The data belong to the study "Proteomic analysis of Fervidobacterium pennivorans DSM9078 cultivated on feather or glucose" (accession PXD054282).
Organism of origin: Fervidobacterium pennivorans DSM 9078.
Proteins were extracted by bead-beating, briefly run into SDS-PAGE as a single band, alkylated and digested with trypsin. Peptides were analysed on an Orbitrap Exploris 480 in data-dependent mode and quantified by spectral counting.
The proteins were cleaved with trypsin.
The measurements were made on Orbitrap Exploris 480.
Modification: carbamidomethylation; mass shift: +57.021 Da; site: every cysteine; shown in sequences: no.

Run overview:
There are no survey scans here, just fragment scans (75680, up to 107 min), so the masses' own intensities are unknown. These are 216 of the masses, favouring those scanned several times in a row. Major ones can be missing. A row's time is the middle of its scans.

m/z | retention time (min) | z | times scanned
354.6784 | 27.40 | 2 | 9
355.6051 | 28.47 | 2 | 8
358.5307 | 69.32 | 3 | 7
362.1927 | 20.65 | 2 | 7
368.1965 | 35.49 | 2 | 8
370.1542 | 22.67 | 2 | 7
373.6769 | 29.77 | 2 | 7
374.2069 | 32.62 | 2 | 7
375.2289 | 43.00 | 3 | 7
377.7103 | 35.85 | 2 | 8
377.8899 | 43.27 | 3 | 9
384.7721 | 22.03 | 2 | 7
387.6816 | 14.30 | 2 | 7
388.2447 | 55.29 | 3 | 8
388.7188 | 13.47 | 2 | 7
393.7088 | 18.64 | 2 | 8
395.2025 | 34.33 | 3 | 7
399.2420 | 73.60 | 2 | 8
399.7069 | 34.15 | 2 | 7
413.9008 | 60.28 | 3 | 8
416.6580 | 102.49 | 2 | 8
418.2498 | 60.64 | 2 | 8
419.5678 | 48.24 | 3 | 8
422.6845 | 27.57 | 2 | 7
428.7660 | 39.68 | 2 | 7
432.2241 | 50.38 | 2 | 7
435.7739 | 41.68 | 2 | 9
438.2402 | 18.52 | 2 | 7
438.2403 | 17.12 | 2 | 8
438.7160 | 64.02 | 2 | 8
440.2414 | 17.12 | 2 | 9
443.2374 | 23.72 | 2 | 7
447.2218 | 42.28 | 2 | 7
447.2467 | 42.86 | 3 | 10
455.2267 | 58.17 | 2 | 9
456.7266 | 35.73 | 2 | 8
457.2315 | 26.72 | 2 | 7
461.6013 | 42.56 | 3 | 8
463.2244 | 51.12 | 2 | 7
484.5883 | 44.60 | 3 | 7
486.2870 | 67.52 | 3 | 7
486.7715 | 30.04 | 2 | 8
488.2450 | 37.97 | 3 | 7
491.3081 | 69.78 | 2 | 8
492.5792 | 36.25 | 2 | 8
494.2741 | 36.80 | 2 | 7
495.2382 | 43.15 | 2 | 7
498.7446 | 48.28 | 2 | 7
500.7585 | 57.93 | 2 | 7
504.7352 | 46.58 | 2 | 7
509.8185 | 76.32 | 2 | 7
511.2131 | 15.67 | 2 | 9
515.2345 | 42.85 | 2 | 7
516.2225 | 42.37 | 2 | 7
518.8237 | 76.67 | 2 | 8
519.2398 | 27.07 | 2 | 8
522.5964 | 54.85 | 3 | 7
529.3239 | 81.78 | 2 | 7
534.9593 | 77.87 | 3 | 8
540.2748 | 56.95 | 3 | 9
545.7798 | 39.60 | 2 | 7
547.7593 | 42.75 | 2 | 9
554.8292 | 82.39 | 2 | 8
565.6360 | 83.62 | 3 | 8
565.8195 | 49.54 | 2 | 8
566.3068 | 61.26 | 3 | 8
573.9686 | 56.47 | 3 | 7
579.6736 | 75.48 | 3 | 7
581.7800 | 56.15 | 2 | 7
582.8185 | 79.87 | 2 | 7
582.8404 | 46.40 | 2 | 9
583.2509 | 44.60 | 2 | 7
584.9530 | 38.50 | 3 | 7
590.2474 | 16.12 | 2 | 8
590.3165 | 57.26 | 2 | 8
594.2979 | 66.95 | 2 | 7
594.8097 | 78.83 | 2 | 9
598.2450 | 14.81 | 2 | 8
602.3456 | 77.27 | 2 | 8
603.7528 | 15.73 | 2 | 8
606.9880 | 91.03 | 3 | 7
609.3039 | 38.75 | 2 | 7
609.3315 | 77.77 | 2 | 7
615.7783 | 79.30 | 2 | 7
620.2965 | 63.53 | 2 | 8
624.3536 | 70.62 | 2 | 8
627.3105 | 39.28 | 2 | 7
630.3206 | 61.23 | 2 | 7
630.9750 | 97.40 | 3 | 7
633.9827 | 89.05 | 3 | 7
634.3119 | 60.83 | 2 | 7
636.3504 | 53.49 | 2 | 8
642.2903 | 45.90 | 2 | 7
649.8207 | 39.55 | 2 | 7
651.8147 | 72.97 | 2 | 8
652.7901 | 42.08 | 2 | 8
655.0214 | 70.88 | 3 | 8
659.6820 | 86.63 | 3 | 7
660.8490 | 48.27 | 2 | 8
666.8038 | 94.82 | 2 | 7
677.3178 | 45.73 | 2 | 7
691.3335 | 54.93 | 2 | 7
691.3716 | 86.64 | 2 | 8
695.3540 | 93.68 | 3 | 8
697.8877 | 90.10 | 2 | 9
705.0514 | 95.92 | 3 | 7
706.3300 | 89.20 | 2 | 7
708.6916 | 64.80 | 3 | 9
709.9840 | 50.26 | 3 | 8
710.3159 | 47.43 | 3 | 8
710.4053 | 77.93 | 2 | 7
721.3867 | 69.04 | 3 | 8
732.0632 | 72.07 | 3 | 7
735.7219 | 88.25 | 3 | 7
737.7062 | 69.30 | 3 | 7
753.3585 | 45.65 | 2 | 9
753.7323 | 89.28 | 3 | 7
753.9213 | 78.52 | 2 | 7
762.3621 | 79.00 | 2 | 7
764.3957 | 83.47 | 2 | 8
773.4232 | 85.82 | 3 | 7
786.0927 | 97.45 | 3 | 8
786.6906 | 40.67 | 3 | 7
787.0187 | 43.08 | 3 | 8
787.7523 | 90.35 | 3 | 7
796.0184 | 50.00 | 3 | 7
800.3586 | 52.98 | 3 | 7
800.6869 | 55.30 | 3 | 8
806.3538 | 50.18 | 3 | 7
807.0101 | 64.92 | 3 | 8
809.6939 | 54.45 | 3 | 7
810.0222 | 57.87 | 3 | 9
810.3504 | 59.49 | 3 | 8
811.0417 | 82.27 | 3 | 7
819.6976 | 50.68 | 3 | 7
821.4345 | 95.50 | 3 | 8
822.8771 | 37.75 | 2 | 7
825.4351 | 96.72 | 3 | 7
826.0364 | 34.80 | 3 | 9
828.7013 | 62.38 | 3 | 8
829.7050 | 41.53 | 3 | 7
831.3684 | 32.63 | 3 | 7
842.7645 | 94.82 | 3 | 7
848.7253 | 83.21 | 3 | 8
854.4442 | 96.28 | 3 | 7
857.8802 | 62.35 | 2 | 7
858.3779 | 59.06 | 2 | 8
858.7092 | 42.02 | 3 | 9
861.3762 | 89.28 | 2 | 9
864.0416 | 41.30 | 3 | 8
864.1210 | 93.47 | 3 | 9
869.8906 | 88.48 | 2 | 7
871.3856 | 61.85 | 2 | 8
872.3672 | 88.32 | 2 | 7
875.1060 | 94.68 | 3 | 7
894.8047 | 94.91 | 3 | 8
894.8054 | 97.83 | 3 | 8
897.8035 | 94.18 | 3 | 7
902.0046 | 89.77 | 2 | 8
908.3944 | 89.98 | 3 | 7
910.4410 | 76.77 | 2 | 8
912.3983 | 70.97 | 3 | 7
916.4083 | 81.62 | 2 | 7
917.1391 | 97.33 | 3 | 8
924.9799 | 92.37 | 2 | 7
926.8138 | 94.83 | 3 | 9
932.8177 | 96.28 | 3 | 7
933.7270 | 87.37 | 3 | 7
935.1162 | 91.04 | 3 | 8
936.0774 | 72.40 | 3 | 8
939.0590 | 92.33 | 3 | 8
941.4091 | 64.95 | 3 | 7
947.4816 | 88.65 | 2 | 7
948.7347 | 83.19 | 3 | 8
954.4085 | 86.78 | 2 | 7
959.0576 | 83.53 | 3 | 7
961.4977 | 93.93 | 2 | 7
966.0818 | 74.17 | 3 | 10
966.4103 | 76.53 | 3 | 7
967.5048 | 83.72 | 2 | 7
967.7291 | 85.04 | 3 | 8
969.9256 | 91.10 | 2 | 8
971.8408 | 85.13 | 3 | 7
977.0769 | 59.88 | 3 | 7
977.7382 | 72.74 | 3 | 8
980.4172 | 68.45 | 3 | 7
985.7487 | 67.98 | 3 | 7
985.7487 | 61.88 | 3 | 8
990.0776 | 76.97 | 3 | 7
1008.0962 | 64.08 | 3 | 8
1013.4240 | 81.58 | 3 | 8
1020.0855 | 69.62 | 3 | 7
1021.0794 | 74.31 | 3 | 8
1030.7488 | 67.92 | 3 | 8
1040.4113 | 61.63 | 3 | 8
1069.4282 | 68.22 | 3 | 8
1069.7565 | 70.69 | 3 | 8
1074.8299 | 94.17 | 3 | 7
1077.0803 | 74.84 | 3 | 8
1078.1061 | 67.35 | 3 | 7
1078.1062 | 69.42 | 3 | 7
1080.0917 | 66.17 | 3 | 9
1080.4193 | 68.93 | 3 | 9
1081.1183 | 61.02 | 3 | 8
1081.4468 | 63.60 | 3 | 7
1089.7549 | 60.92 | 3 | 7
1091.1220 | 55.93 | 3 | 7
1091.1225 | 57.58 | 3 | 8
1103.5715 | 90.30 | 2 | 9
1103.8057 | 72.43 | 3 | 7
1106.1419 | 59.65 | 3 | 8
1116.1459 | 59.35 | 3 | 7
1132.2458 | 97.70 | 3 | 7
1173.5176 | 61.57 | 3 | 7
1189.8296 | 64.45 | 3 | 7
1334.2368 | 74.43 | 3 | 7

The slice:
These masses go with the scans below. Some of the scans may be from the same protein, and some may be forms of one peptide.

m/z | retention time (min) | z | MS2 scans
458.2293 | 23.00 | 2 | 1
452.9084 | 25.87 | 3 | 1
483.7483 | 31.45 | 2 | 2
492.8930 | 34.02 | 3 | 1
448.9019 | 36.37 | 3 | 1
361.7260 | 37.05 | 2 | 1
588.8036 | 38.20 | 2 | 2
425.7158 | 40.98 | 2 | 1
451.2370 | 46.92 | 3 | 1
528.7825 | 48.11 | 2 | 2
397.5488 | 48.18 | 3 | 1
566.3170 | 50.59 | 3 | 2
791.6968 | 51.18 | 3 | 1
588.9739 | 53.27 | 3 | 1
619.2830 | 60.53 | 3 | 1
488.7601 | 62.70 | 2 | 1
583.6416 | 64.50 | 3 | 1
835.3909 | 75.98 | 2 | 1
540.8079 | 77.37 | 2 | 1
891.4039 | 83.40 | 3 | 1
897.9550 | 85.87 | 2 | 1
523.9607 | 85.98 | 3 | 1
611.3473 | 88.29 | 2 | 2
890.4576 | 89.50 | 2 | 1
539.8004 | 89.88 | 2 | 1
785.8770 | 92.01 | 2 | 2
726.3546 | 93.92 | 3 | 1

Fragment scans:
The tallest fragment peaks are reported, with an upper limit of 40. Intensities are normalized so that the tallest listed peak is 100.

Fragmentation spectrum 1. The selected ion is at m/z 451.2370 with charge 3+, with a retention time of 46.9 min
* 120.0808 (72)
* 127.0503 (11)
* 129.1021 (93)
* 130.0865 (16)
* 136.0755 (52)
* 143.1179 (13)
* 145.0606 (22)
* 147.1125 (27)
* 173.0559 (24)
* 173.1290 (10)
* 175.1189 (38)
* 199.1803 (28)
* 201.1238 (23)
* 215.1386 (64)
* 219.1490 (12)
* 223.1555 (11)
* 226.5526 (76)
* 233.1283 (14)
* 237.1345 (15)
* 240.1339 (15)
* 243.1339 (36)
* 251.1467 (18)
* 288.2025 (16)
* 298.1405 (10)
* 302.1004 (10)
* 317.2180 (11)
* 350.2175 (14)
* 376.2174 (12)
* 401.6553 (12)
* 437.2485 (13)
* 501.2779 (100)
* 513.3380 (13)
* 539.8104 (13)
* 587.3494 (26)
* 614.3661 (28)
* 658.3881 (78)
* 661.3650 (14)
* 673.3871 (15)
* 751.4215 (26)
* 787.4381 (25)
Ranked matches:
* DGESLVHIPASAR: 0.99
Source protein: Sugar kinase, ribokinase (Ferpe_0507, H9UAV2)
Fragment annotation: y5 at 501.2779 | y1 at 175.1189 | y6 at 614.3661 | y7 at 751.4215 | b2 at 173.0559 | a2 at 145.0606 | y5++ at 251.1467 | internal LVH at 350.2175 | y7++ at 376.2174 | b3 at 302.1004

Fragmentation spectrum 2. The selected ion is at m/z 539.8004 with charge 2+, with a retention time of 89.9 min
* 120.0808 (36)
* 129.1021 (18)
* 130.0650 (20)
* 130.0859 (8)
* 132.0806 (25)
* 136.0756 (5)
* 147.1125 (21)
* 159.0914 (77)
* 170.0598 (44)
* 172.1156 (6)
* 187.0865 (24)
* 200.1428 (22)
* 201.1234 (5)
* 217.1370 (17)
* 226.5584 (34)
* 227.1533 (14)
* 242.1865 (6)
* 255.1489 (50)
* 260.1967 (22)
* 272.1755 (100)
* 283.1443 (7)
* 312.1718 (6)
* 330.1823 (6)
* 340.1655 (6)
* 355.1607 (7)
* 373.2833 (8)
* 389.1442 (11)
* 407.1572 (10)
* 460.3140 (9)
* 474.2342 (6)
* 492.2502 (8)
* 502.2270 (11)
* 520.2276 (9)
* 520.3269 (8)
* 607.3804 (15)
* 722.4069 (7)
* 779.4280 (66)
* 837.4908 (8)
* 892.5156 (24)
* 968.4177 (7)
Ranked matches:
* WIGDFSLLK: 0.99
Source protein: Glycogen debranching enzyme GlgX (Ferpe_0213, H9UA21)
Fragment annotation: a2 at 272.1755 | immonium W at 159.0914 | y7 at 779.4280 | immonium F at 120.0808 | y8 at 892.5156 | y2 at 260.1967 | y1 at 147.1125 | y1-H2O at 129.1021 | y5 at 607.3804 | internal GDFS at 407.1572 | y4 at 460.3140 | y3 at 373.2833 | y1-NH3 at 130.0859 | y6 at 722.4069 | y2-H2O at 242.1865 | internal SL at 201.1234

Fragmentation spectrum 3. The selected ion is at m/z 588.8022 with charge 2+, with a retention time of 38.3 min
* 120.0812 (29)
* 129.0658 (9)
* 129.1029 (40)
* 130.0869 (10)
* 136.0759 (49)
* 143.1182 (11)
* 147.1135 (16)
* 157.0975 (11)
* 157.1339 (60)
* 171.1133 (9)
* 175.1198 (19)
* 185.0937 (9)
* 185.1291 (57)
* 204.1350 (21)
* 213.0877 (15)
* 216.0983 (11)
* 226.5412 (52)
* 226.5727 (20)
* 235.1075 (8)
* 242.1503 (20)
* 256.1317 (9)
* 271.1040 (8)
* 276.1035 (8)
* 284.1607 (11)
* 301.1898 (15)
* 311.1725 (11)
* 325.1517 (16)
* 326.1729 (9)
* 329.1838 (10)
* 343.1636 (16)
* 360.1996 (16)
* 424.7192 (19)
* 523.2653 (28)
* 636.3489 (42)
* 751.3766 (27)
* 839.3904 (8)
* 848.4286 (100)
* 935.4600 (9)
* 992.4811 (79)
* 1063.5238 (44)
Ranked matches:
* IAGSPDLYANR: 0.99
Source protein: Glycogen debranching enzyme GlgX (Ferpe_0213, H9UA21)
Fragment annotation: y7 at 848.4286 | y9 at 992.4811 | a2 at 157.1339 | b2 at 185.1291 | immonium Y at 136.0759 | y10 at 1063.5238 | y5 at 636.3489 | y4 at 523.2653 | y6 at 751.3766 | b3 at 242.1503 | y1 at 175.1198 | y7++ at 424.7192 | y3 at 360.1996 | internal PD at 213.0877 | a4 at 301.1898 | internal SP-CO at 157.0975 | internal AGS at 216.0983 | b4-H2O at 311.1725 | b4 at 329.1838 | internal SP at 185.0937 | internal PDL at 326.1729 | internal AG at 129.0658 | y8 at 935.4600 | internal YA at 235.1075

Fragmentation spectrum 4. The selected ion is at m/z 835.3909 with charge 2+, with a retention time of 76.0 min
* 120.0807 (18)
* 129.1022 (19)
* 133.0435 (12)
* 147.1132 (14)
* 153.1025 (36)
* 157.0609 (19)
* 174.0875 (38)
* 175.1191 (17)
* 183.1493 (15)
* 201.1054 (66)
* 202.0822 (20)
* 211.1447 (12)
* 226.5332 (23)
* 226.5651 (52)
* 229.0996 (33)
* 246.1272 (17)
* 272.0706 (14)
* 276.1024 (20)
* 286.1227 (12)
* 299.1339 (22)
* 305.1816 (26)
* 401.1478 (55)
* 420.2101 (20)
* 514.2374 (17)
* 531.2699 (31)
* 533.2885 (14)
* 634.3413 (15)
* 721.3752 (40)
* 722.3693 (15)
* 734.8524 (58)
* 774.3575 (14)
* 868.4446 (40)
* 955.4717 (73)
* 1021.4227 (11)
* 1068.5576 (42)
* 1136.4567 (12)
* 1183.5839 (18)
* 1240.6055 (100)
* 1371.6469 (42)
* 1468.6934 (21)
Ranked matches:
* NSPMGDLSFSTLDSAK: 0.99
Source protein: Glycogen debranching enzyme GlgX (Ferpe_0213, H9UA21)
Fragment annotation: y12 at 1240.6055 | y9 at 955.4717 | internal PM-CO at 201.1054 | y14++ at 734.8524 | internal PMGD at 401.1478 | y10 at 1068.5576 | y13 at 1371.6469 | y8 at 868.4446 | y7 at 721.3752 | a2 at 174.0875 | internal PM at 229.0996 | y3 at 305.1816 | b3 at 299.1339 | y14 at 1468.6934 | y4 at 420.2101 | b2 at 202.0822 | y1-H2O at 129.1022 | y11 at 1183.5839 | immonium F at 120.0807 | y6 at 634.3413 | y1 at 147.1132 | y5 at 533.2885 | internal PMG at 286.1227

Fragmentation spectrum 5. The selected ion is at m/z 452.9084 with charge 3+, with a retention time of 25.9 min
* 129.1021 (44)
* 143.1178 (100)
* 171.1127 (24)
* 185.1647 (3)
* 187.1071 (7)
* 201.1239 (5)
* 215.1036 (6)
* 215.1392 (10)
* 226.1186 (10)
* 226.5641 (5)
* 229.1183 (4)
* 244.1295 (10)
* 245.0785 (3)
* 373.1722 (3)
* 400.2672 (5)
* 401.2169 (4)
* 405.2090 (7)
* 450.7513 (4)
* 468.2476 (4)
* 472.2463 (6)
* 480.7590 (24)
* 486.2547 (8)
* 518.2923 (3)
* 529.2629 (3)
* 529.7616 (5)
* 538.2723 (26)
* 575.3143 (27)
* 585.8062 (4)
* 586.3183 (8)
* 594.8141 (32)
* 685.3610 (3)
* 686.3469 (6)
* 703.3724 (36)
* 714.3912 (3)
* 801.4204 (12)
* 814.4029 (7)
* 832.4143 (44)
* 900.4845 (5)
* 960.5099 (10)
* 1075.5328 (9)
Ranked matches:
* LEDVVSQADKPR: 0.90
Source protein: Large ribosomal subunit protein bL35 (rpmI, H9UA50)
Fragment annotation: y7 at 801.4204 | a2 at 215.1392 | y3 at 400.2672 | y8 at 900.4845 | y8++ at 450.7513 | y7++ at 401.2169 | y6 at 714.3912

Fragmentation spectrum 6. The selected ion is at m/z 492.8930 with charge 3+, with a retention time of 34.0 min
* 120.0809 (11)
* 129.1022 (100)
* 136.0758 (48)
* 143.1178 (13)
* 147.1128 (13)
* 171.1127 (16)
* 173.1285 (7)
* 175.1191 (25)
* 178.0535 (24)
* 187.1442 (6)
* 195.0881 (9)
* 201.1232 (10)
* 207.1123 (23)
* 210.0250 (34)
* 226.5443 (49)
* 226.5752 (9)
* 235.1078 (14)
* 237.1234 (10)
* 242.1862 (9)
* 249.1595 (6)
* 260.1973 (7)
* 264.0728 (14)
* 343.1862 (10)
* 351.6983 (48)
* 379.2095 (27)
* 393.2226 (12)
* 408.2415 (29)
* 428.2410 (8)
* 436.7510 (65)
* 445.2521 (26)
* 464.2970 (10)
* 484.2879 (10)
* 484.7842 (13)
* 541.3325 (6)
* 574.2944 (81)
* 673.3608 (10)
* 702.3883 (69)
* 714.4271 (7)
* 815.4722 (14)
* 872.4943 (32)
Ranked matches:
* AYITYDESYSHK: 0.60
Source protein: Transglutaminase-like superfamily protein (Ferpe_0160, H9U9X0), if the peptide is right
Fragment annotation: y1-H2O at 129.1022 | immonium Y at 136.0758 | a2 at 207.1123 | b2 at 235.1078 | y1 at 147.1128

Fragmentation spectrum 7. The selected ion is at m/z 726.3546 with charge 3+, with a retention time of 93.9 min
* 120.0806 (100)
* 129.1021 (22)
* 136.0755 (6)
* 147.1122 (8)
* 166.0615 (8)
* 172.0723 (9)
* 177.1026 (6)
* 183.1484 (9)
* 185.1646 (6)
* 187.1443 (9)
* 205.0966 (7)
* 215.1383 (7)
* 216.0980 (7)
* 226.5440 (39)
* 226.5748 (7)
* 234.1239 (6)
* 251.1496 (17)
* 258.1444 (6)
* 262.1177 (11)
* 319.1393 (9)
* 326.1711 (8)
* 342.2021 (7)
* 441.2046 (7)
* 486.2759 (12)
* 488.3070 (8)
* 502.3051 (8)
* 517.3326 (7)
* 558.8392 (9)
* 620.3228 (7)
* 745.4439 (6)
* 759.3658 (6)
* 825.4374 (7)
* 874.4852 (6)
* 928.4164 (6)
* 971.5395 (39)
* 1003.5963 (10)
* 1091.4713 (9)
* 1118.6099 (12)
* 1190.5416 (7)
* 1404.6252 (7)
Ranked matches:
* NGFEVILDVVYNHTGEGGEK: 0.90
Source protein: Glycogen debranching enzyme GlgX (Ferpe_0213, H9UA21)
Fragment annotation: immonium F at 120.0806 | y1-H2O at 129.1021 | b2 at 172.0723 | y10 at 1091.4713 | b3 at 319.1393 | y1 at 147.1122 | y11 at 1190.5416 | internal EVI at 342.2021 | y13 at 1404.6252 | y9 at 928.4164 | immonium Y at 136.0755 | y14++ at 759.3658 | y2-H2O at 258.1444

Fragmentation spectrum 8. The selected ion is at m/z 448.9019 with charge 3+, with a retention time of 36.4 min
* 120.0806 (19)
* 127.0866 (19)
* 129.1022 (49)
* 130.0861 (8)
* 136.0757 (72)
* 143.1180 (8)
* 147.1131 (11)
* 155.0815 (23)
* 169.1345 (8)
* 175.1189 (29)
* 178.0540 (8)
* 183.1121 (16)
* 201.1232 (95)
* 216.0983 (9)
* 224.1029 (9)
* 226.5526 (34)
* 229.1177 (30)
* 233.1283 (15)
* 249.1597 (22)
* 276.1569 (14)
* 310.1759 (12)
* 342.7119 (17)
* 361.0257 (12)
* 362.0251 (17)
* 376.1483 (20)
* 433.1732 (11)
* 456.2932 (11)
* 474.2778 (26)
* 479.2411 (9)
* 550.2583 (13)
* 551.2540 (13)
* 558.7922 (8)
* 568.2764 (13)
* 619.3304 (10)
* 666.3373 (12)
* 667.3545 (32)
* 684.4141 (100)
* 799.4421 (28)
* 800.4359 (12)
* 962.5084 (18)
Ranked matches:
* IDGPYDPINGKR: 0.99
Source protein: Glycogen debranching enzyme GlgX (Ferpe_0213, H9UA21)
Fragment annotation: y6 at 684.4141 | a2 at 201.1232 | immonium Y at 136.0757 | b2 at 229.1177 | y1 at 175.1189 | y7 at 799.4421 | y4 at 474.2778 | internal GP at 155.0815 | internal PYD at 376.1483 | internal GP-CO at 127.0866 | y8 at 962.5084 | y6++ at 342.7119 | internal DGPY at 433.1732 | y10++ at 558.7922

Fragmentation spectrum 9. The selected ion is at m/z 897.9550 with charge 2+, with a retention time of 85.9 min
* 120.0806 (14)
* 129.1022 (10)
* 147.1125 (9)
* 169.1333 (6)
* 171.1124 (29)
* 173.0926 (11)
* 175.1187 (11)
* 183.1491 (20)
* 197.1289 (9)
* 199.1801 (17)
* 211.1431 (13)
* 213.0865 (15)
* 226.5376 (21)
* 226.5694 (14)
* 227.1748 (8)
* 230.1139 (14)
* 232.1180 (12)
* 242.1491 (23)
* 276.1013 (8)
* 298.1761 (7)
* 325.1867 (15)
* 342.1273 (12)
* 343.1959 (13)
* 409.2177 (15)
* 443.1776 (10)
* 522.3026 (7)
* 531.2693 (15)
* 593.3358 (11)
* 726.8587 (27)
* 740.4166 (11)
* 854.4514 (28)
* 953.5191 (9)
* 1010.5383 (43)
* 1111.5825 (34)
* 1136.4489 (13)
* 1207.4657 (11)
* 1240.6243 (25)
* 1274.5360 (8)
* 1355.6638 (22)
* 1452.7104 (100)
Ranked matches:
* LGATPDETGVNFAIFSR: 0.99
Source protein: Glycogen debranching enzyme GlgX (Ferpe_0213, H9UA21)
Fragment annotation: y13 at 1452.7104 | y9 at 1010.5383 | y10 at 1111.5825 | b2 at 171.1124 | y7 at 854.4514 | y13++ at 726.8587 | y11 at 1240.6243 | b3 at 242.1491 | y12 at 1355.6638 | b4-H2O at 325.1867 | internal PD at 213.0865 | y3 at 409.2177 | immonium F at 120.0806 | internal GAT at 230.1139 | b4 at 343.1959 | internal PDE at 342.1273 | y5 at 593.3358 | y1 at 175.1187 | internal AT at 173.0926 | internal TPDE at 443.1776 | y8 at 953.5191 | y4 at 522.3026

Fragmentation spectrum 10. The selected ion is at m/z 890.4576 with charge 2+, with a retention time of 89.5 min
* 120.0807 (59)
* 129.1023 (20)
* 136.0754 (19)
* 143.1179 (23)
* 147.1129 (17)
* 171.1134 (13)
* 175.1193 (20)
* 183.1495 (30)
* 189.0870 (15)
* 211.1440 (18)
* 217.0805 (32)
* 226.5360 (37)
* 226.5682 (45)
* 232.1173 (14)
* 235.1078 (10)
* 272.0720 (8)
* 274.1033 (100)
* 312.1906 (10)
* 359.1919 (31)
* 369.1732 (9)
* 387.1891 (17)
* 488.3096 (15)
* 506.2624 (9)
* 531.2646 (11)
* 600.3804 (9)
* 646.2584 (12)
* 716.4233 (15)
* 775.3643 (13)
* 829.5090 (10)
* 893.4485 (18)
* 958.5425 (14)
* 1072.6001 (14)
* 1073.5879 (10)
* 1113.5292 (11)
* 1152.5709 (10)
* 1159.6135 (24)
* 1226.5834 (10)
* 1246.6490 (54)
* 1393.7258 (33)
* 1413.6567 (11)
Ranked matches:
* SEGLFSSNEIDIELVK: 0.99
Source protein: Sugar kinase, ribokinase (Ferpe_0507, H9UAV2)
Fragment annotation: b3 at 274.1033 | immonium F at 120.0807 | y11 at 1246.6490 | y12 at 1393.7258 | b2 at 217.0805 | a4 at 359.1919 | y10 at 1159.6135 | internal GL-CO at 143.1179 | y1-H2O at 129.1023 | b4 at 387.1891 | y1 at 147.1129 | y6 at 716.4233 | y4 at 488.3096 | a2 at 189.0870 | y8 at 958.5425 | y9 at 1072.6001 | internal GL at 171.1134 | y7 at 829.5090 | internal FS at 235.1078 | b4-H2O at 369.1732

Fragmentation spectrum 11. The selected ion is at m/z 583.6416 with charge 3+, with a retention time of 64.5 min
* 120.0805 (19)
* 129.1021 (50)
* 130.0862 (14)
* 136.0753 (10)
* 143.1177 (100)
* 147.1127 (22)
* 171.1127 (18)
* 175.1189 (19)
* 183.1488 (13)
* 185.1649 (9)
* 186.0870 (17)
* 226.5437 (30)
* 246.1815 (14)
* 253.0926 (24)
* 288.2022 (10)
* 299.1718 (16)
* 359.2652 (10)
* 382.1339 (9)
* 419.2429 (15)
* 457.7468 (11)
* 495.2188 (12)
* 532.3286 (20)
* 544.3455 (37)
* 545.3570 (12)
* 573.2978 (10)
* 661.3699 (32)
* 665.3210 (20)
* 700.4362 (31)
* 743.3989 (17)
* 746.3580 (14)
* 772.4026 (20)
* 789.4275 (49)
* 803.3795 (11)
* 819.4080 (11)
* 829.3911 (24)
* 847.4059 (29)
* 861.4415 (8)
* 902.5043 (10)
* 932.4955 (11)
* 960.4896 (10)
Ranked matches:
* FVRGDNGTIQELMLR: 0.99
Source protein: Glycogen debranching enzyme GlgX (Ferpe_0213, H9UA21)
Fragment annotation: y6 at 789.4275 | y5 at 661.3699 | b8 at 847.4059 | b8-H2O at 829.3911 | y4 at 532.3286 | y12-NH3++ at 665.3210 | y6-NH3 at 772.4026 | immonium F at 120.0805 | y1 at 175.1189 | y3 at 419.2429 | b7 at 746.3580 | a8 at 819.4080 | a9 at 932.4955 | b9 at 960.4896 | y7 at 902.5043 | y2 at 288.2022

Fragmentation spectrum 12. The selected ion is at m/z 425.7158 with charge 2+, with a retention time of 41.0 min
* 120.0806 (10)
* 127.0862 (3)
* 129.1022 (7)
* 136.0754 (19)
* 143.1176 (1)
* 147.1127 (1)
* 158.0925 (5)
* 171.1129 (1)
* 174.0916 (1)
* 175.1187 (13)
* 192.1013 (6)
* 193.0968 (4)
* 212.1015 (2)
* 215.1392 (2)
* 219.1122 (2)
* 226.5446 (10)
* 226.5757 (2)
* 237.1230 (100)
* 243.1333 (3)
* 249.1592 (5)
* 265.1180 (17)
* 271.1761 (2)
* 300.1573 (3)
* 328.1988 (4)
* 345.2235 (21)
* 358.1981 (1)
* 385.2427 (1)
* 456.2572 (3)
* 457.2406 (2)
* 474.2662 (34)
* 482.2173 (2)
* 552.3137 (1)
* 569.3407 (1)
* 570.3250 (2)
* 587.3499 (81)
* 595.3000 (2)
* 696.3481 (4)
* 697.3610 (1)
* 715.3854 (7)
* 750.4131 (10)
Ranked matches:
* GPTICFR: 0.90
Source protein: Glycogen debranching enzyme GlgX (Ferpe_0213, H9UA21)
Fragment annotation: y1 at 175.1187 | immonium F at 120.0806 | y1-NH3 at 158.0925 | y5 at 696.3481 | a2 at 127.0862 | y3 at 482.2173 | y4 at 595.3000
Further peaks fit a co-eluting peptide: TYIEGLR (2+, m/z 426.23): b2 at 265.1180 | y3 at 345.2235 | y4 at 474.2662 | y5 at 587.3499 | y6 at 750.4131

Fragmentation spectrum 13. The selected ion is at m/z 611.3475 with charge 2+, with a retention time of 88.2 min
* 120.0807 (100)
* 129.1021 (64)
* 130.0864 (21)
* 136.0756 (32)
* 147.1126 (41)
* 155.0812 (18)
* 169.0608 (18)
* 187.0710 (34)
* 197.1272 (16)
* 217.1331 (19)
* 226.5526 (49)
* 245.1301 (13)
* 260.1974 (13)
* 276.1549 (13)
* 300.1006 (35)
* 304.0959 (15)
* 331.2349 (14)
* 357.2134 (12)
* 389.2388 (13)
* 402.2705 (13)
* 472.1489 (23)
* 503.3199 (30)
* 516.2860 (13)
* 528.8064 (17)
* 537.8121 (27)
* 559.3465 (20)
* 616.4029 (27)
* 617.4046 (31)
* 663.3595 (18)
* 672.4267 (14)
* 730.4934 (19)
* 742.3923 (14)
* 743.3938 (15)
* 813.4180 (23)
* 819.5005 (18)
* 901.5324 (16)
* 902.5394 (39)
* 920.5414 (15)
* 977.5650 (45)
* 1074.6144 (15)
Ranked matches:
* FPGTFLGIIEK: 0.99
Source protein: Glycogen debranching enzyme GlgX (Ferpe_0213, H9UA21)
Fragment annotation: immonium F at 120.0807 | y1-H2O at 129.1021 | y9 at 977.5650 | y1 at 147.1126 | y8-H2O at 902.5394 | y10++ at 537.8121 | y1-NH3 at 130.0864 | y5 at 559.3465 | a2 at 217.1331 | internal PG at 155.0812 | y7 at 819.5005 | y10-H2O++ at 528.8064 | y8 at 920.5414 | y10 at 1074.6144 | y6 at 672.4267 | y2 at 276.1549 | y3 at 389.2388 | b2 at 245.1301

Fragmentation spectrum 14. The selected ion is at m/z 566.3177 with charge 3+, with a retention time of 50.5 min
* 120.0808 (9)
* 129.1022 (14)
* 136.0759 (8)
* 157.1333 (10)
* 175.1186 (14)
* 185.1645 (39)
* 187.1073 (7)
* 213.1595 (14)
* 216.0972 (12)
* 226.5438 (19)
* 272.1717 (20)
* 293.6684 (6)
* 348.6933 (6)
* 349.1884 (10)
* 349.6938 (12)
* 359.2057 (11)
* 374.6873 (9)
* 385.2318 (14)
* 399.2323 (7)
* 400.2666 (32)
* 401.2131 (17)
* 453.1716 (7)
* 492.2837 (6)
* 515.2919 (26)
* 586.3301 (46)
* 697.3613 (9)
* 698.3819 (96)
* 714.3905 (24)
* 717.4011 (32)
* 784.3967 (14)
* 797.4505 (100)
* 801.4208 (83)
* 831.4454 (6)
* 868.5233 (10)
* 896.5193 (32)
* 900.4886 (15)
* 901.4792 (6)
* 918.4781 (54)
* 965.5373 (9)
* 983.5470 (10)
Against scan 5, the neutral mass is about 340.23 Da heavier. Shared peaks include that scan's y3, y6, y7, y7++ and y8.
Ranked matches:
* ALRLEDVVSQADKPR: 0.99
Source protein: Large ribosomal subunit protein bL35 (rpmI, H9UA50)
Fragment annotation: b7 at 797.4505 | b6 at 698.3819 | y7 at 801.4208 | y5 at 586.3301 | b8 at 896.5193 | y3 at 400.2666 | y4 at 515.2919 | y6 at 714.3905 | y2 at 272.1717 | y7++ at 401.2131 | y8 at 900.4886 | y7-NH3 at 784.3967 | y1 at 175.1186 | b6++ at 349.6938 | internal SQ at 216.0972 | y6-NH3++ at 349.1884 | a2 at 157.1333 | a8 at 868.5233 | b9 at 983.5470 | b9-H2O at 965.5373 | y6-NH3 at 697.3613 | internal VS at 187.1073 | b7++ at 399.2323 | y6-H2O++ at 348.6933 | y5++ at 293.6684 | b9++ at 492.2837

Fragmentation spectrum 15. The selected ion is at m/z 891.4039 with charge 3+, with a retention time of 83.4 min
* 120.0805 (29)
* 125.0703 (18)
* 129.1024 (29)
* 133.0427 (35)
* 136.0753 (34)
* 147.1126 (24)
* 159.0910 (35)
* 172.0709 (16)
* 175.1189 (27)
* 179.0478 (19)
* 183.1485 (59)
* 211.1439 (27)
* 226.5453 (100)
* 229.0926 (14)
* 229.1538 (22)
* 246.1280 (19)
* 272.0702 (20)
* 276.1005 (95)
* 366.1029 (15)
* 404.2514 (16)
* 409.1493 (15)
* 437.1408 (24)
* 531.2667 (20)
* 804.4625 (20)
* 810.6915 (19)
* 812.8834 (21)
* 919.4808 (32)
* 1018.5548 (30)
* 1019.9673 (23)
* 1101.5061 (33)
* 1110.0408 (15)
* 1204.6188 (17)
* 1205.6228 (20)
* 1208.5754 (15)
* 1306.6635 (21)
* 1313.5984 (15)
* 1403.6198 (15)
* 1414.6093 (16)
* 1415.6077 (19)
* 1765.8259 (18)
Ranked matches:
* GNNNAYCIDDETTWVDWTLKEK: 0.90
Source protein: Glycogen debranching enzyme GlgX (Ferpe_0213, H9UA21)
Fragment annotation: immonium C(cam) at 133.0427 | immonium W at 159.0910 | immonium Y at 136.0753 | y17++ at 1101.5061 | y7 at 919.4808 | y8 at 1018.5548 | y1-H2O at 129.1024 | y1 at 147.1126 | y16++ at 1019.9673 | y9 iso1 at 1205.6228 | y6 at 804.4625 | y14 at 1765.8259 | y9 at 1204.6188 | b2 at 172.0709 | y3 at 404.2514

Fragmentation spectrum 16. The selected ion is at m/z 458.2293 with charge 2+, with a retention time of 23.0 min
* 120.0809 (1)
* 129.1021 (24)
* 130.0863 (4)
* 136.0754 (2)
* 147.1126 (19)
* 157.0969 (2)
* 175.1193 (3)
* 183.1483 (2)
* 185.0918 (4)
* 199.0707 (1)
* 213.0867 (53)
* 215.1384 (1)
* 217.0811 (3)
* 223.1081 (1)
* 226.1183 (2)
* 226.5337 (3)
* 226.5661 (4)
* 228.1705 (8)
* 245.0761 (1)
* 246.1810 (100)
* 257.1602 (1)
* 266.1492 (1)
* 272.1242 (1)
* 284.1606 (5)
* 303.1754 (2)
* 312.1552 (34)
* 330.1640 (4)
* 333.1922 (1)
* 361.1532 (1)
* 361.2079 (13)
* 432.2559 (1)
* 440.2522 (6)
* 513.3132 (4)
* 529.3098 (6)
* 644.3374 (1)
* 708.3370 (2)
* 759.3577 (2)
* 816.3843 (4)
Ranked matches:
* VGDDPIGSR: 0.90
Source protein: Sugar kinase, ribokinase (Ferpe_0507, H9UAV2)
Fragment annotation: a2 at 129.1021 | y5 at 529.3098 | y8 at 816.3843 | y1 at 175.1193 | y7 at 759.3577 | b2 at 157.0969 | b3 at 272.1242 | y4 at 432.2559 | y6 at 644.3374

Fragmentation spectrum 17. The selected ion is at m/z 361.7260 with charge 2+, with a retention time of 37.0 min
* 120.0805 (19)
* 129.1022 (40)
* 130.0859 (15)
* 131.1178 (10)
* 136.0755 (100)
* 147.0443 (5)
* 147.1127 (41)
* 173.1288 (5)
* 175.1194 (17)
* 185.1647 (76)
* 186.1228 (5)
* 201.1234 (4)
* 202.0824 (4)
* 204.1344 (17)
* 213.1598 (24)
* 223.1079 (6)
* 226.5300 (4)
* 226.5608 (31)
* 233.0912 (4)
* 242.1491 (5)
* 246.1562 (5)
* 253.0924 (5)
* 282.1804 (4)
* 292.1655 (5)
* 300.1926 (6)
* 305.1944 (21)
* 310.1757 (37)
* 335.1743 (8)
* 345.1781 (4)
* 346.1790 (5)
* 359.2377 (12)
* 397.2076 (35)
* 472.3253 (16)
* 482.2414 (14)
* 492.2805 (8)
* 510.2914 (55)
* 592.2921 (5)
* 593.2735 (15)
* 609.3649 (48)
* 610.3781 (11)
Ranked matches: not identified

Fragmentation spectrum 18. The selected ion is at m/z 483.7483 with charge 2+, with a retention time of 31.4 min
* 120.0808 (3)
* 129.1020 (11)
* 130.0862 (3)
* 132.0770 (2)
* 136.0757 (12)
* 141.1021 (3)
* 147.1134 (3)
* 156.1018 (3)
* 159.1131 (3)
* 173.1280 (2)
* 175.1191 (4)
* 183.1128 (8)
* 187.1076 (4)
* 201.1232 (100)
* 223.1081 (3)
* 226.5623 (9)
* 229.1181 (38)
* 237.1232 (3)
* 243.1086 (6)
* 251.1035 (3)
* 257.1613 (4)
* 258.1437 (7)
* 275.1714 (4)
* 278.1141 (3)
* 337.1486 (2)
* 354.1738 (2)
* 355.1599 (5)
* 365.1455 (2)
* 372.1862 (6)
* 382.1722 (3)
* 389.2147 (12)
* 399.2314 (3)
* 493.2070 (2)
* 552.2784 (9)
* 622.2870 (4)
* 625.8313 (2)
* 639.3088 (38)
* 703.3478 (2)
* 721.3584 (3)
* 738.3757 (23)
Ranked matches:
* DLVSYNQK: 0.99
Source protein: Glycogen debranching enzyme GlgX (Ferpe_0213, H9UA21)
Fragment annotation: a2 at 201.1232 | y5 at 639.3088 | b2 at 229.1181 | y6 at 738.3757 | immonium Y at 136.0757 | y3 at 389.2147 | y1-H2O at 129.1020 | y4 at 552.2784 | y2-NH3 at 258.1437 | y3-NH3 at 372.1862 | internal NQ at 243.1086 | y2 at 275.1714 | y5-NH3 at 622.2870 | internal VS at 187.1076 | y2-H2O at 257.1613 | internal SY-CO at 223.1081 | internal SY at 251.1035 | y1 at 147.1134 | y1-NH3 at 130.0862 | internal YN at 278.1141 | y6-NH3 at 721.3584 | internal VS-CO at 159.1131 | internal SYN at 365.1455 | internal SYNQ at 493.2070

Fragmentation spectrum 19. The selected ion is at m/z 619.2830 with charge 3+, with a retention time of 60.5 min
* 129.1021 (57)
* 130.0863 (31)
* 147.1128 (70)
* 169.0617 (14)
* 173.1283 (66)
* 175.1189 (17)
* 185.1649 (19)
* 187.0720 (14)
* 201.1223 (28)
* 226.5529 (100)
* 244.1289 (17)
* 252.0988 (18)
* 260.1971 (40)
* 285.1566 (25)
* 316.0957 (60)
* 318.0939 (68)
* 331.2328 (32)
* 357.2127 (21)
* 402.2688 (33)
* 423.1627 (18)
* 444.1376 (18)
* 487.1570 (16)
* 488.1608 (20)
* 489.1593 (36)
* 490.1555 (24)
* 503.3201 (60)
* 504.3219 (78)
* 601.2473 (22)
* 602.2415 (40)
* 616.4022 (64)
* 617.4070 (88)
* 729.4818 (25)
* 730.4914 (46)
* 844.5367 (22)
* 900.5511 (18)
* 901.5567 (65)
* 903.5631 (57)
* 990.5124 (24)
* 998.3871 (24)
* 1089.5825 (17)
Ranked matches:
* SIVIDDSKYDWEDDR: 0.40
* DSDGNTTYELVGNTQNK: 0.15
Source protein: Glycogen debranching enzyme GlgX (Ferpe_0213, H9UA21), if the peptide is right
Fragment annotation for the leading candidate: a2 at 173.1283 | b2 at 201.1223 | y7 at 998.3871 | y1 at 175.1189

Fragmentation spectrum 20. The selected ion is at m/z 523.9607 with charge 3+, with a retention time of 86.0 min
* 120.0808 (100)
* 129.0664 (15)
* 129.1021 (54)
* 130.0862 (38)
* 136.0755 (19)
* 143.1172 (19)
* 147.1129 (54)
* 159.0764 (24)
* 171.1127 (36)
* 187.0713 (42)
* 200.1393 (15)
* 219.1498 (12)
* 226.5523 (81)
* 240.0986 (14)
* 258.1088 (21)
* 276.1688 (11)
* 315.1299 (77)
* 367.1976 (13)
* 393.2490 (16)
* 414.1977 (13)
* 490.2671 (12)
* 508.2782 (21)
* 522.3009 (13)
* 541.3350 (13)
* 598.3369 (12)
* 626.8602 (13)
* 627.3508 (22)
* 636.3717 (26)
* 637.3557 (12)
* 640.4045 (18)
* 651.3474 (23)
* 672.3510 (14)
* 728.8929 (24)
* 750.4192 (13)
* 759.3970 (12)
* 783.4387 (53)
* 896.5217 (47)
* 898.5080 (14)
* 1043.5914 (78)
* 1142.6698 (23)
Ranked matches:
* LGEQVFLFKDFVK: 0.99
Source protein: Glycogen debranching enzyme GlgX (Ferpe_0213, H9UA21)
Fragment annotation: immonium F at 120.0808 | y8 at 1043.5914 | internal GEQ at 315.1299 | y1-H2O at 129.1021 | y1 at 147.1129 | y6 at 783.4387 | y7 at 896.5217 | internal GE at 187.0713 | y1-NH3 at 130.0862 | b2 at 171.1127 | y5 at 636.3717 | internal GE-CO at 159.0764 | y12++ at 728.8929 | y9 at 1142.6698 | y10-NH3++ at 627.3508 | y4 at 508.2782 | internal EQ at 258.1088 | a2 at 143.1172 | y3 at 393.2490 | internal EQ-H2O at 240.0986 | y8++ at 522.3009 | y10-H2O++ at 626.8602 | internal GEQV at 414.1977 | y4-H2O at 490.2671 | internal FK at 276.1688

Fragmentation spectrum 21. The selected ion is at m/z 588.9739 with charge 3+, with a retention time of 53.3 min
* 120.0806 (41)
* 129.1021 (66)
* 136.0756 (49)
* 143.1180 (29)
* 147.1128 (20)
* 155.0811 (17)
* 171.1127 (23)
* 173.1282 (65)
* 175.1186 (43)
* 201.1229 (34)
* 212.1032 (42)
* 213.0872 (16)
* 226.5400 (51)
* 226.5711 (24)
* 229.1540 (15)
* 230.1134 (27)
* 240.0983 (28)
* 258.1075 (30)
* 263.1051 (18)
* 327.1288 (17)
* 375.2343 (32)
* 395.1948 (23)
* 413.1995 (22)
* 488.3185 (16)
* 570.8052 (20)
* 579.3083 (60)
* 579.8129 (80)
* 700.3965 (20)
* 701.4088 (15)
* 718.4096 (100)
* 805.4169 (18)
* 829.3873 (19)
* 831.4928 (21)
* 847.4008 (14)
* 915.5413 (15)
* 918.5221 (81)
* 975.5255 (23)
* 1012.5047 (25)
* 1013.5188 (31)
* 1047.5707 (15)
Against scan 11, this peptide measures about 16.00 Da heavier. Shared peaks include that scan's b8 and y1. Shifted by that mass: that scan's y6 to 805.4169, y7 to 918.5221.
Ranked matches:
* FVRGDNGTIQELM(ox)LR: 0.60
Source protein: Glycogen debranching enzyme GlgX (Ferpe_0213, H9UA21), if the peptide is right
Fragment annotation: y7 at 918.5221 | y1 at 175.1186 | immonium F at 120.0806 | b8-H2O at 829.3873 | y6 at 805.4169 | b8 at 847.4008

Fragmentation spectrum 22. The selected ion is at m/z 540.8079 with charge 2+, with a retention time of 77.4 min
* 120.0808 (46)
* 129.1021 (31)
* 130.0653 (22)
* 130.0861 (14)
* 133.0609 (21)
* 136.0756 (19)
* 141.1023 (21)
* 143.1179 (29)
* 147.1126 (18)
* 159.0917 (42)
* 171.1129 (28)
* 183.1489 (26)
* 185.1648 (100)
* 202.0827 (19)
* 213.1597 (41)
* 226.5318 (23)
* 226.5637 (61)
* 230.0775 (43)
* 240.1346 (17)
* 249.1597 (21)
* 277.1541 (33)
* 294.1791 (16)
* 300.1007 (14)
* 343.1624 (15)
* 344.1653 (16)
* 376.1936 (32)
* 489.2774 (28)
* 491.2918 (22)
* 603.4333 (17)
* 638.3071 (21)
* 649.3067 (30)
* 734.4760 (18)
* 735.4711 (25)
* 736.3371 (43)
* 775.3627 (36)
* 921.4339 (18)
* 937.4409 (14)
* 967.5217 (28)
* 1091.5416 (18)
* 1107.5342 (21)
Compared with scan 20, the neutral mass is about 489.26 Da lighter. Shared peaks include that scan's b2 and y1. Moved by the same mass: that scan's y6 to 294.1791 (y2 here).
Ranked matches:
* LGEQVFLFK: 0.99
Source protein: Glycogen debranching enzyme GlgX (Ferpe_0213, H9UA21)
Fragment annotation: immonium F at 120.0808 | y2-NH3 at 277.1541 | y1-H2O at 129.1021 | a2 at 143.1179 | y8 at 967.5217 | b2 at 171.1129 | y1 at 147.1126 | y2 at 294.1791 | y1-NH3 at 130.0861

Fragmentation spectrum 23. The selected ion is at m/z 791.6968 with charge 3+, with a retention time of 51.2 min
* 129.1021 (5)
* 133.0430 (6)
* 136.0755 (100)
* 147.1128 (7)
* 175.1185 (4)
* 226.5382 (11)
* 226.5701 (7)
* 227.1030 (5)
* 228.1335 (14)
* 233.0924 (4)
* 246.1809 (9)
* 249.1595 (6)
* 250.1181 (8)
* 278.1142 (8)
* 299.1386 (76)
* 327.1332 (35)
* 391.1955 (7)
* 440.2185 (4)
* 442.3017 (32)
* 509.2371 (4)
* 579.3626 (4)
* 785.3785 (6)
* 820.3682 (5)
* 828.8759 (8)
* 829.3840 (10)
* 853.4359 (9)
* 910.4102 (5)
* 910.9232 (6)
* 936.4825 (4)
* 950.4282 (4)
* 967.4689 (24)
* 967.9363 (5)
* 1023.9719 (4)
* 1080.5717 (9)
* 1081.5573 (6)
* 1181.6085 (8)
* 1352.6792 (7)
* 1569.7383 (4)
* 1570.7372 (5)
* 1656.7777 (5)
Ranked matches:
* YYLNYSGCGNTLNCNHPVVK: 0.99
Source protein: Glycogen debranching enzyme GlgX (Ferpe_0213, H9UA21)
Fragment annotation: immonium Y at 136.0755 | a2 at 299.1386 | b2 at 327.1332 | y4 at 442.3017 | y8 at 967.4689 | internal LN at 228.1335 | y15++ iso1 at 829.3840 | y9 at 1080.5717 | y7 at 853.4359 | y2 at 246.1809 | y15++ at 828.8759 | y10 at 1181.6085 | internal NY-CO at 250.1181 | internal NY at 278.1142 | y12 at 1352.6792 | y1 at 147.1128 | internal YLN at 391.1955 | y14++ at 785.3785 | immonium C(cam) at 133.0430 | y1-H2O at 129.1021 | y16++ at 910.4102 | y14 iso1 at 1570.7372 | y15-NH3++ at 820.3682 | y15 at 1656.7777 | b3 at 440.2185 | y14 at 1569.7383 | y5 at 579.3626 | y18++ at 1023.9719

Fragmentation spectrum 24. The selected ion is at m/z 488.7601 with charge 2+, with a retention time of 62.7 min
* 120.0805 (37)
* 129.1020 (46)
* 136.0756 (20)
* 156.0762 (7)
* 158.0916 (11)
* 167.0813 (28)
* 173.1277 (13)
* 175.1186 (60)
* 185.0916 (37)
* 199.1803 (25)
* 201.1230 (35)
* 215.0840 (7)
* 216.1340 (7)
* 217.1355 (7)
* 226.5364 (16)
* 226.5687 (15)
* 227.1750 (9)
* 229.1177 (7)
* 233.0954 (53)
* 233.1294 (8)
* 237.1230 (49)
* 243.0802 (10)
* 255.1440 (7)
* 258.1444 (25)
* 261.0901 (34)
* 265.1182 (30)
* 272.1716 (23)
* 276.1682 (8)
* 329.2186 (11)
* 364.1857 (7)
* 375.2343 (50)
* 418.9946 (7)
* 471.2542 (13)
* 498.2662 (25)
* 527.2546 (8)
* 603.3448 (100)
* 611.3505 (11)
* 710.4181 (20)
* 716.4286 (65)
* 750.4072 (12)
Ranked matches:
* EMIIDSLR: 0.95
Source protein: Glycogen debranching enzyme GlgX (Ferpe_0213, H9UA21)
Fragment annotation: y5 at 603.3448 | y6 at 716.4286 | y1 at 175.1186 | a2 at 233.0954 | y3 at 375.2343 | y4-NH3++ at 237.1230 | internal SL at 201.1230 | b2 at 261.0901 | internal II-CO at 199.1803 | internal SL-CO at 173.1277 | y1-NH3 at 158.0916 | b2-H2O at 243.0802 | internal II at 227.1750 | internal ID at 229.1177

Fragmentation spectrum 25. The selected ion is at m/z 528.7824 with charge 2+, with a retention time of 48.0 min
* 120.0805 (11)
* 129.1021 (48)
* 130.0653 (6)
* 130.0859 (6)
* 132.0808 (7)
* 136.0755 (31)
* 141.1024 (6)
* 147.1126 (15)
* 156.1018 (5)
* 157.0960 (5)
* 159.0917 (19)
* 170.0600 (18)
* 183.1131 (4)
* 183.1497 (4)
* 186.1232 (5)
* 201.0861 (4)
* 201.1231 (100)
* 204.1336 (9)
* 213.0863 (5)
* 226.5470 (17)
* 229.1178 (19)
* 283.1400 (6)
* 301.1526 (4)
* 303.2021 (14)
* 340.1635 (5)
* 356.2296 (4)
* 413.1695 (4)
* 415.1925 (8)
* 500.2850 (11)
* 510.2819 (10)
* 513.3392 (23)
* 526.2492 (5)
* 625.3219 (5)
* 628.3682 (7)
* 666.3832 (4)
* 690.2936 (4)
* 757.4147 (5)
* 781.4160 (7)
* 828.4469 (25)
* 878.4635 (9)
Ranked matches:
* DIAEDPIVGK: 0.99
Source protein: Glycogen debranching enzyme GlgX (Ferpe_0213, H9UA21)
Fragment annotation: a2 at 201.1231 | y1-H2O at 129.1021 | y8 at 828.4469 | y5 at 513.3392 | b2 at 229.1178 | y1 at 147.1126 | y3 at 303.2021 | y2 at 204.1336 | y6 at 628.3682 | y1-NH3 at 130.0859 | y7 at 757.4147 | y2-H2O at 186.1232 | internal DP at 213.0863 | internal VG at 157.0960 | internal AEDP at 413.1695 | internal AE at 201.0861

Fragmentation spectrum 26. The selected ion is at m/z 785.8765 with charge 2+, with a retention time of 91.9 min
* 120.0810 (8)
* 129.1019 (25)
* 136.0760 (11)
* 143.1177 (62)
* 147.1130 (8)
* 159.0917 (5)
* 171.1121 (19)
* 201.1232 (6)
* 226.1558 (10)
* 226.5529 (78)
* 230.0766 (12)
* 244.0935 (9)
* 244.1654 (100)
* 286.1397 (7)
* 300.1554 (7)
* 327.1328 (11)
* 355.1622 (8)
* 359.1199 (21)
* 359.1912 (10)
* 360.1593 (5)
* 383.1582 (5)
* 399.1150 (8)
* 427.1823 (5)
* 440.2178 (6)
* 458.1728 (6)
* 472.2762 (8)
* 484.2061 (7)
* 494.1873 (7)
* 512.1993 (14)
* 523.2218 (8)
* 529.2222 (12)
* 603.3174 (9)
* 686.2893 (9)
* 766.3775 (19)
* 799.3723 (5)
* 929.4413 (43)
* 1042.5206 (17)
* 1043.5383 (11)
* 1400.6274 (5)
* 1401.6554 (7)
Ranked matches:
* GIDNEIYYMLDPK: 0.99
Source protein: Glycogen debranching enzyme GlgX (Ferpe_0213, H9UA21)
Fragment annotation: y2 at 244.1654 | a2 at 143.1177 | y7 at 929.4413 | y1-H2O at 129.1019 | internal DNE at 359.1199 | y6 at 766.3775 | b2 at 171.1121 | y8 at 1042.5206 | b5-NH3 at 512.1993 | internal DN at 230.0766 | b5 at 529.2222 | internal YY at 327.1328 | immonium Y at 136.0760 | y3 at 359.1912 | y2-H2O at 226.1558 | y5 at 603.3174 | internal NE at 244.0935 | y1 at 147.1130 | y4 at 472.2762 | internal YMLD at 523.2218 | b3 at 286.1397 | internal IYY at 440.2178 | internal YYM at 458.1728 | y11 at 1400.6274 | b4-NH3 at 383.1582 | internal MLD at 360.1593

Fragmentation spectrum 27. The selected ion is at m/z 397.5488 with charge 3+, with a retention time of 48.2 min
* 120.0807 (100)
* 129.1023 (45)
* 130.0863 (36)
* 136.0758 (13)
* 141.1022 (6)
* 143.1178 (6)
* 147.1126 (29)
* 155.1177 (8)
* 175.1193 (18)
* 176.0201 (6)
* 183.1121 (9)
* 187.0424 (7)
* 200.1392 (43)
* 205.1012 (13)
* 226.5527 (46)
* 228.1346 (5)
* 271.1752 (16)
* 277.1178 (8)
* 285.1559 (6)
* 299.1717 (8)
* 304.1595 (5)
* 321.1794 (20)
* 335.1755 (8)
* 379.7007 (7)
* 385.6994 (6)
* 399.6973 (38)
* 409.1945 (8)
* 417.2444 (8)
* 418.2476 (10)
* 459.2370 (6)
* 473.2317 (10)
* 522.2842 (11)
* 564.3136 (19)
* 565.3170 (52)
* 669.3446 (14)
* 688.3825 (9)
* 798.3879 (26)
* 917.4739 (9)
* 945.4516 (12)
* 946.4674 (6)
Ranked matches:
* HRDLFEFVK: 0.99
Source protein: Glycogen debranching enzyme GlgX (Ferpe_0213, H9UA21)
Fragment annotation: immonium F at 120.0807 | y1-H2O at 129.1023 | b6++ at 399.6973 | y1-NH3 at 130.0863 | y1 at 147.1126 | b6 at 798.3879 | b5 at 669.3446 | b3++ at 205.1012 | b7 at 945.4516 | b4 at 522.2842 | b7++ at 473.2317 | b3 at 409.1945 | b5++ at 335.1755 | internal FE at 277.1178

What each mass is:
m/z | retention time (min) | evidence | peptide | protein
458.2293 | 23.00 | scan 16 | VGDDPIGSR | Sugar kinase, ribokinase (H9UAV2)
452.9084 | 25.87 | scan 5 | LEDVVSQADKPR | rpmI
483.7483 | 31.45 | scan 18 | DLVSYNQK | Glycogen debranching enzyme GlgX (H9UA21)
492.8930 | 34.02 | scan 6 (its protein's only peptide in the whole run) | AYITYDESYSHK (uncertain) | Transglutaminase-like superfamily protein (H9U9X0), if the peptide is right (rests on one peptide)
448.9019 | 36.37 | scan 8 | IDGPYDPINGKR | Glycogen debranching enzyme GlgX (H9UA21)
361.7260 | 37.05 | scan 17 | unknown | -
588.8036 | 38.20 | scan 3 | IAGSPDLYANR | Glycogen debranching enzyme GlgX (H9UA21)
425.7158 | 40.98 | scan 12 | GPTICFR | Glycogen debranching enzyme GlgX (H9UA21)
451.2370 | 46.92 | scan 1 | DGESLVHIPASAR | Sugar kinase, ribokinase (H9UAV2)
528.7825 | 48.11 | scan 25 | DIAEDPIVGK | Glycogen debranching enzyme GlgX (H9UA21)
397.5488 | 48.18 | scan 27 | HRDLFEFVK | Glycogen debranching enzyme GlgX (H9UA21)
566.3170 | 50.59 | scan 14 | ALRLEDVVSQADKPR | rpmI
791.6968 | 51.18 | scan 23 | YYLNYSGCGNTLNCNHPVVK | Glycogen debranching enzyme GlgX (H9UA21)
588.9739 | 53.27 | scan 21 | FVRGDNGTIQELM(ox)LR (uncertain) | Glycogen debranching enzyme GlgX (H9UA21), if the peptide is right
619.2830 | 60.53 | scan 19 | SIVIDDSKYDWEDDR (only a guess) | Glycogen debranching enzyme GlgX (H9UA21), if the peptide is right
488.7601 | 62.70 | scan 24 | EMIIDSLR | Glycogen debranching enzyme GlgX (H9UA21)
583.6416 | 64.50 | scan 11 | FVRGDNGTIQELMLR | Glycogen debranching enzyme GlgX (H9UA21)
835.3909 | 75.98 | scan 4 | NSPMGDLSFSTLDSAK | Glycogen debranching enzyme GlgX (H9UA21)
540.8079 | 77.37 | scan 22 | LGEQVFLFK | Glycogen debranching enzyme GlgX (H9UA21)
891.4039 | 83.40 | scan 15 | GNNNAYCIDDETTWVDWTLKEK | Glycogen debranching enzyme GlgX (H9UA21)
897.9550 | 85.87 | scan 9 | LGATPDETGVNFAIFSR | Glycogen debranching enzyme GlgX (H9UA21)
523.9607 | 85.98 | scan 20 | LGEQVFLFKDFVK | Glycogen debranching enzyme GlgX (H9UA21)
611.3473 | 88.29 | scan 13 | FPGTFLGIIEK | Glycogen debranching enzyme GlgX (H9UA21)
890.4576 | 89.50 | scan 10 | SEGLFSSNEIDIELVK | Sugar kinase, ribokinase (H9UAV2)
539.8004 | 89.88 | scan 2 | WIGDFSLLK | Glycogen debranching enzyme GlgX (H9UA21)
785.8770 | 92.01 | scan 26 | GIDNEIYYMLDPK | Glycogen debranching enzyme GlgX (H9UA21)
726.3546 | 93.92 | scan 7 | NGFEVILDVVYNHTGEGGEK | Glycogen debranching enzyme GlgX (H9UA21)

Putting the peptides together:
- Scans 1, 10 and 16: 3 peptides of Sugar kinase, ribokinase (Ferpe_0507, H9UAV2). These scans cover residues 59-67, 217-232 and 259-271 of its 335 residues.
- Scans 2, 3, 4, 7, 8, 9, 11, 12, 13, 15, 18, 20, 22, 23, 24, 25, 26 and 27: 18 peptides of Glycogen debranching enzyme GlgX (Ferpe_0213, H9UA21). These scans cover residues 26-42, 94-105, 137-152, 200-210, 270-282, 287-326, 330-357, 384-402, 439-464, 483-490 and 558-588 of its 720 residues. Scans 19 and 21 may belong here too.
- Scans 5 and 14: 2 peptides of Large ribosomal subunit protein bL35 (rpmI, H9UA50). These scans cover residues 45-59 of its 67 residues.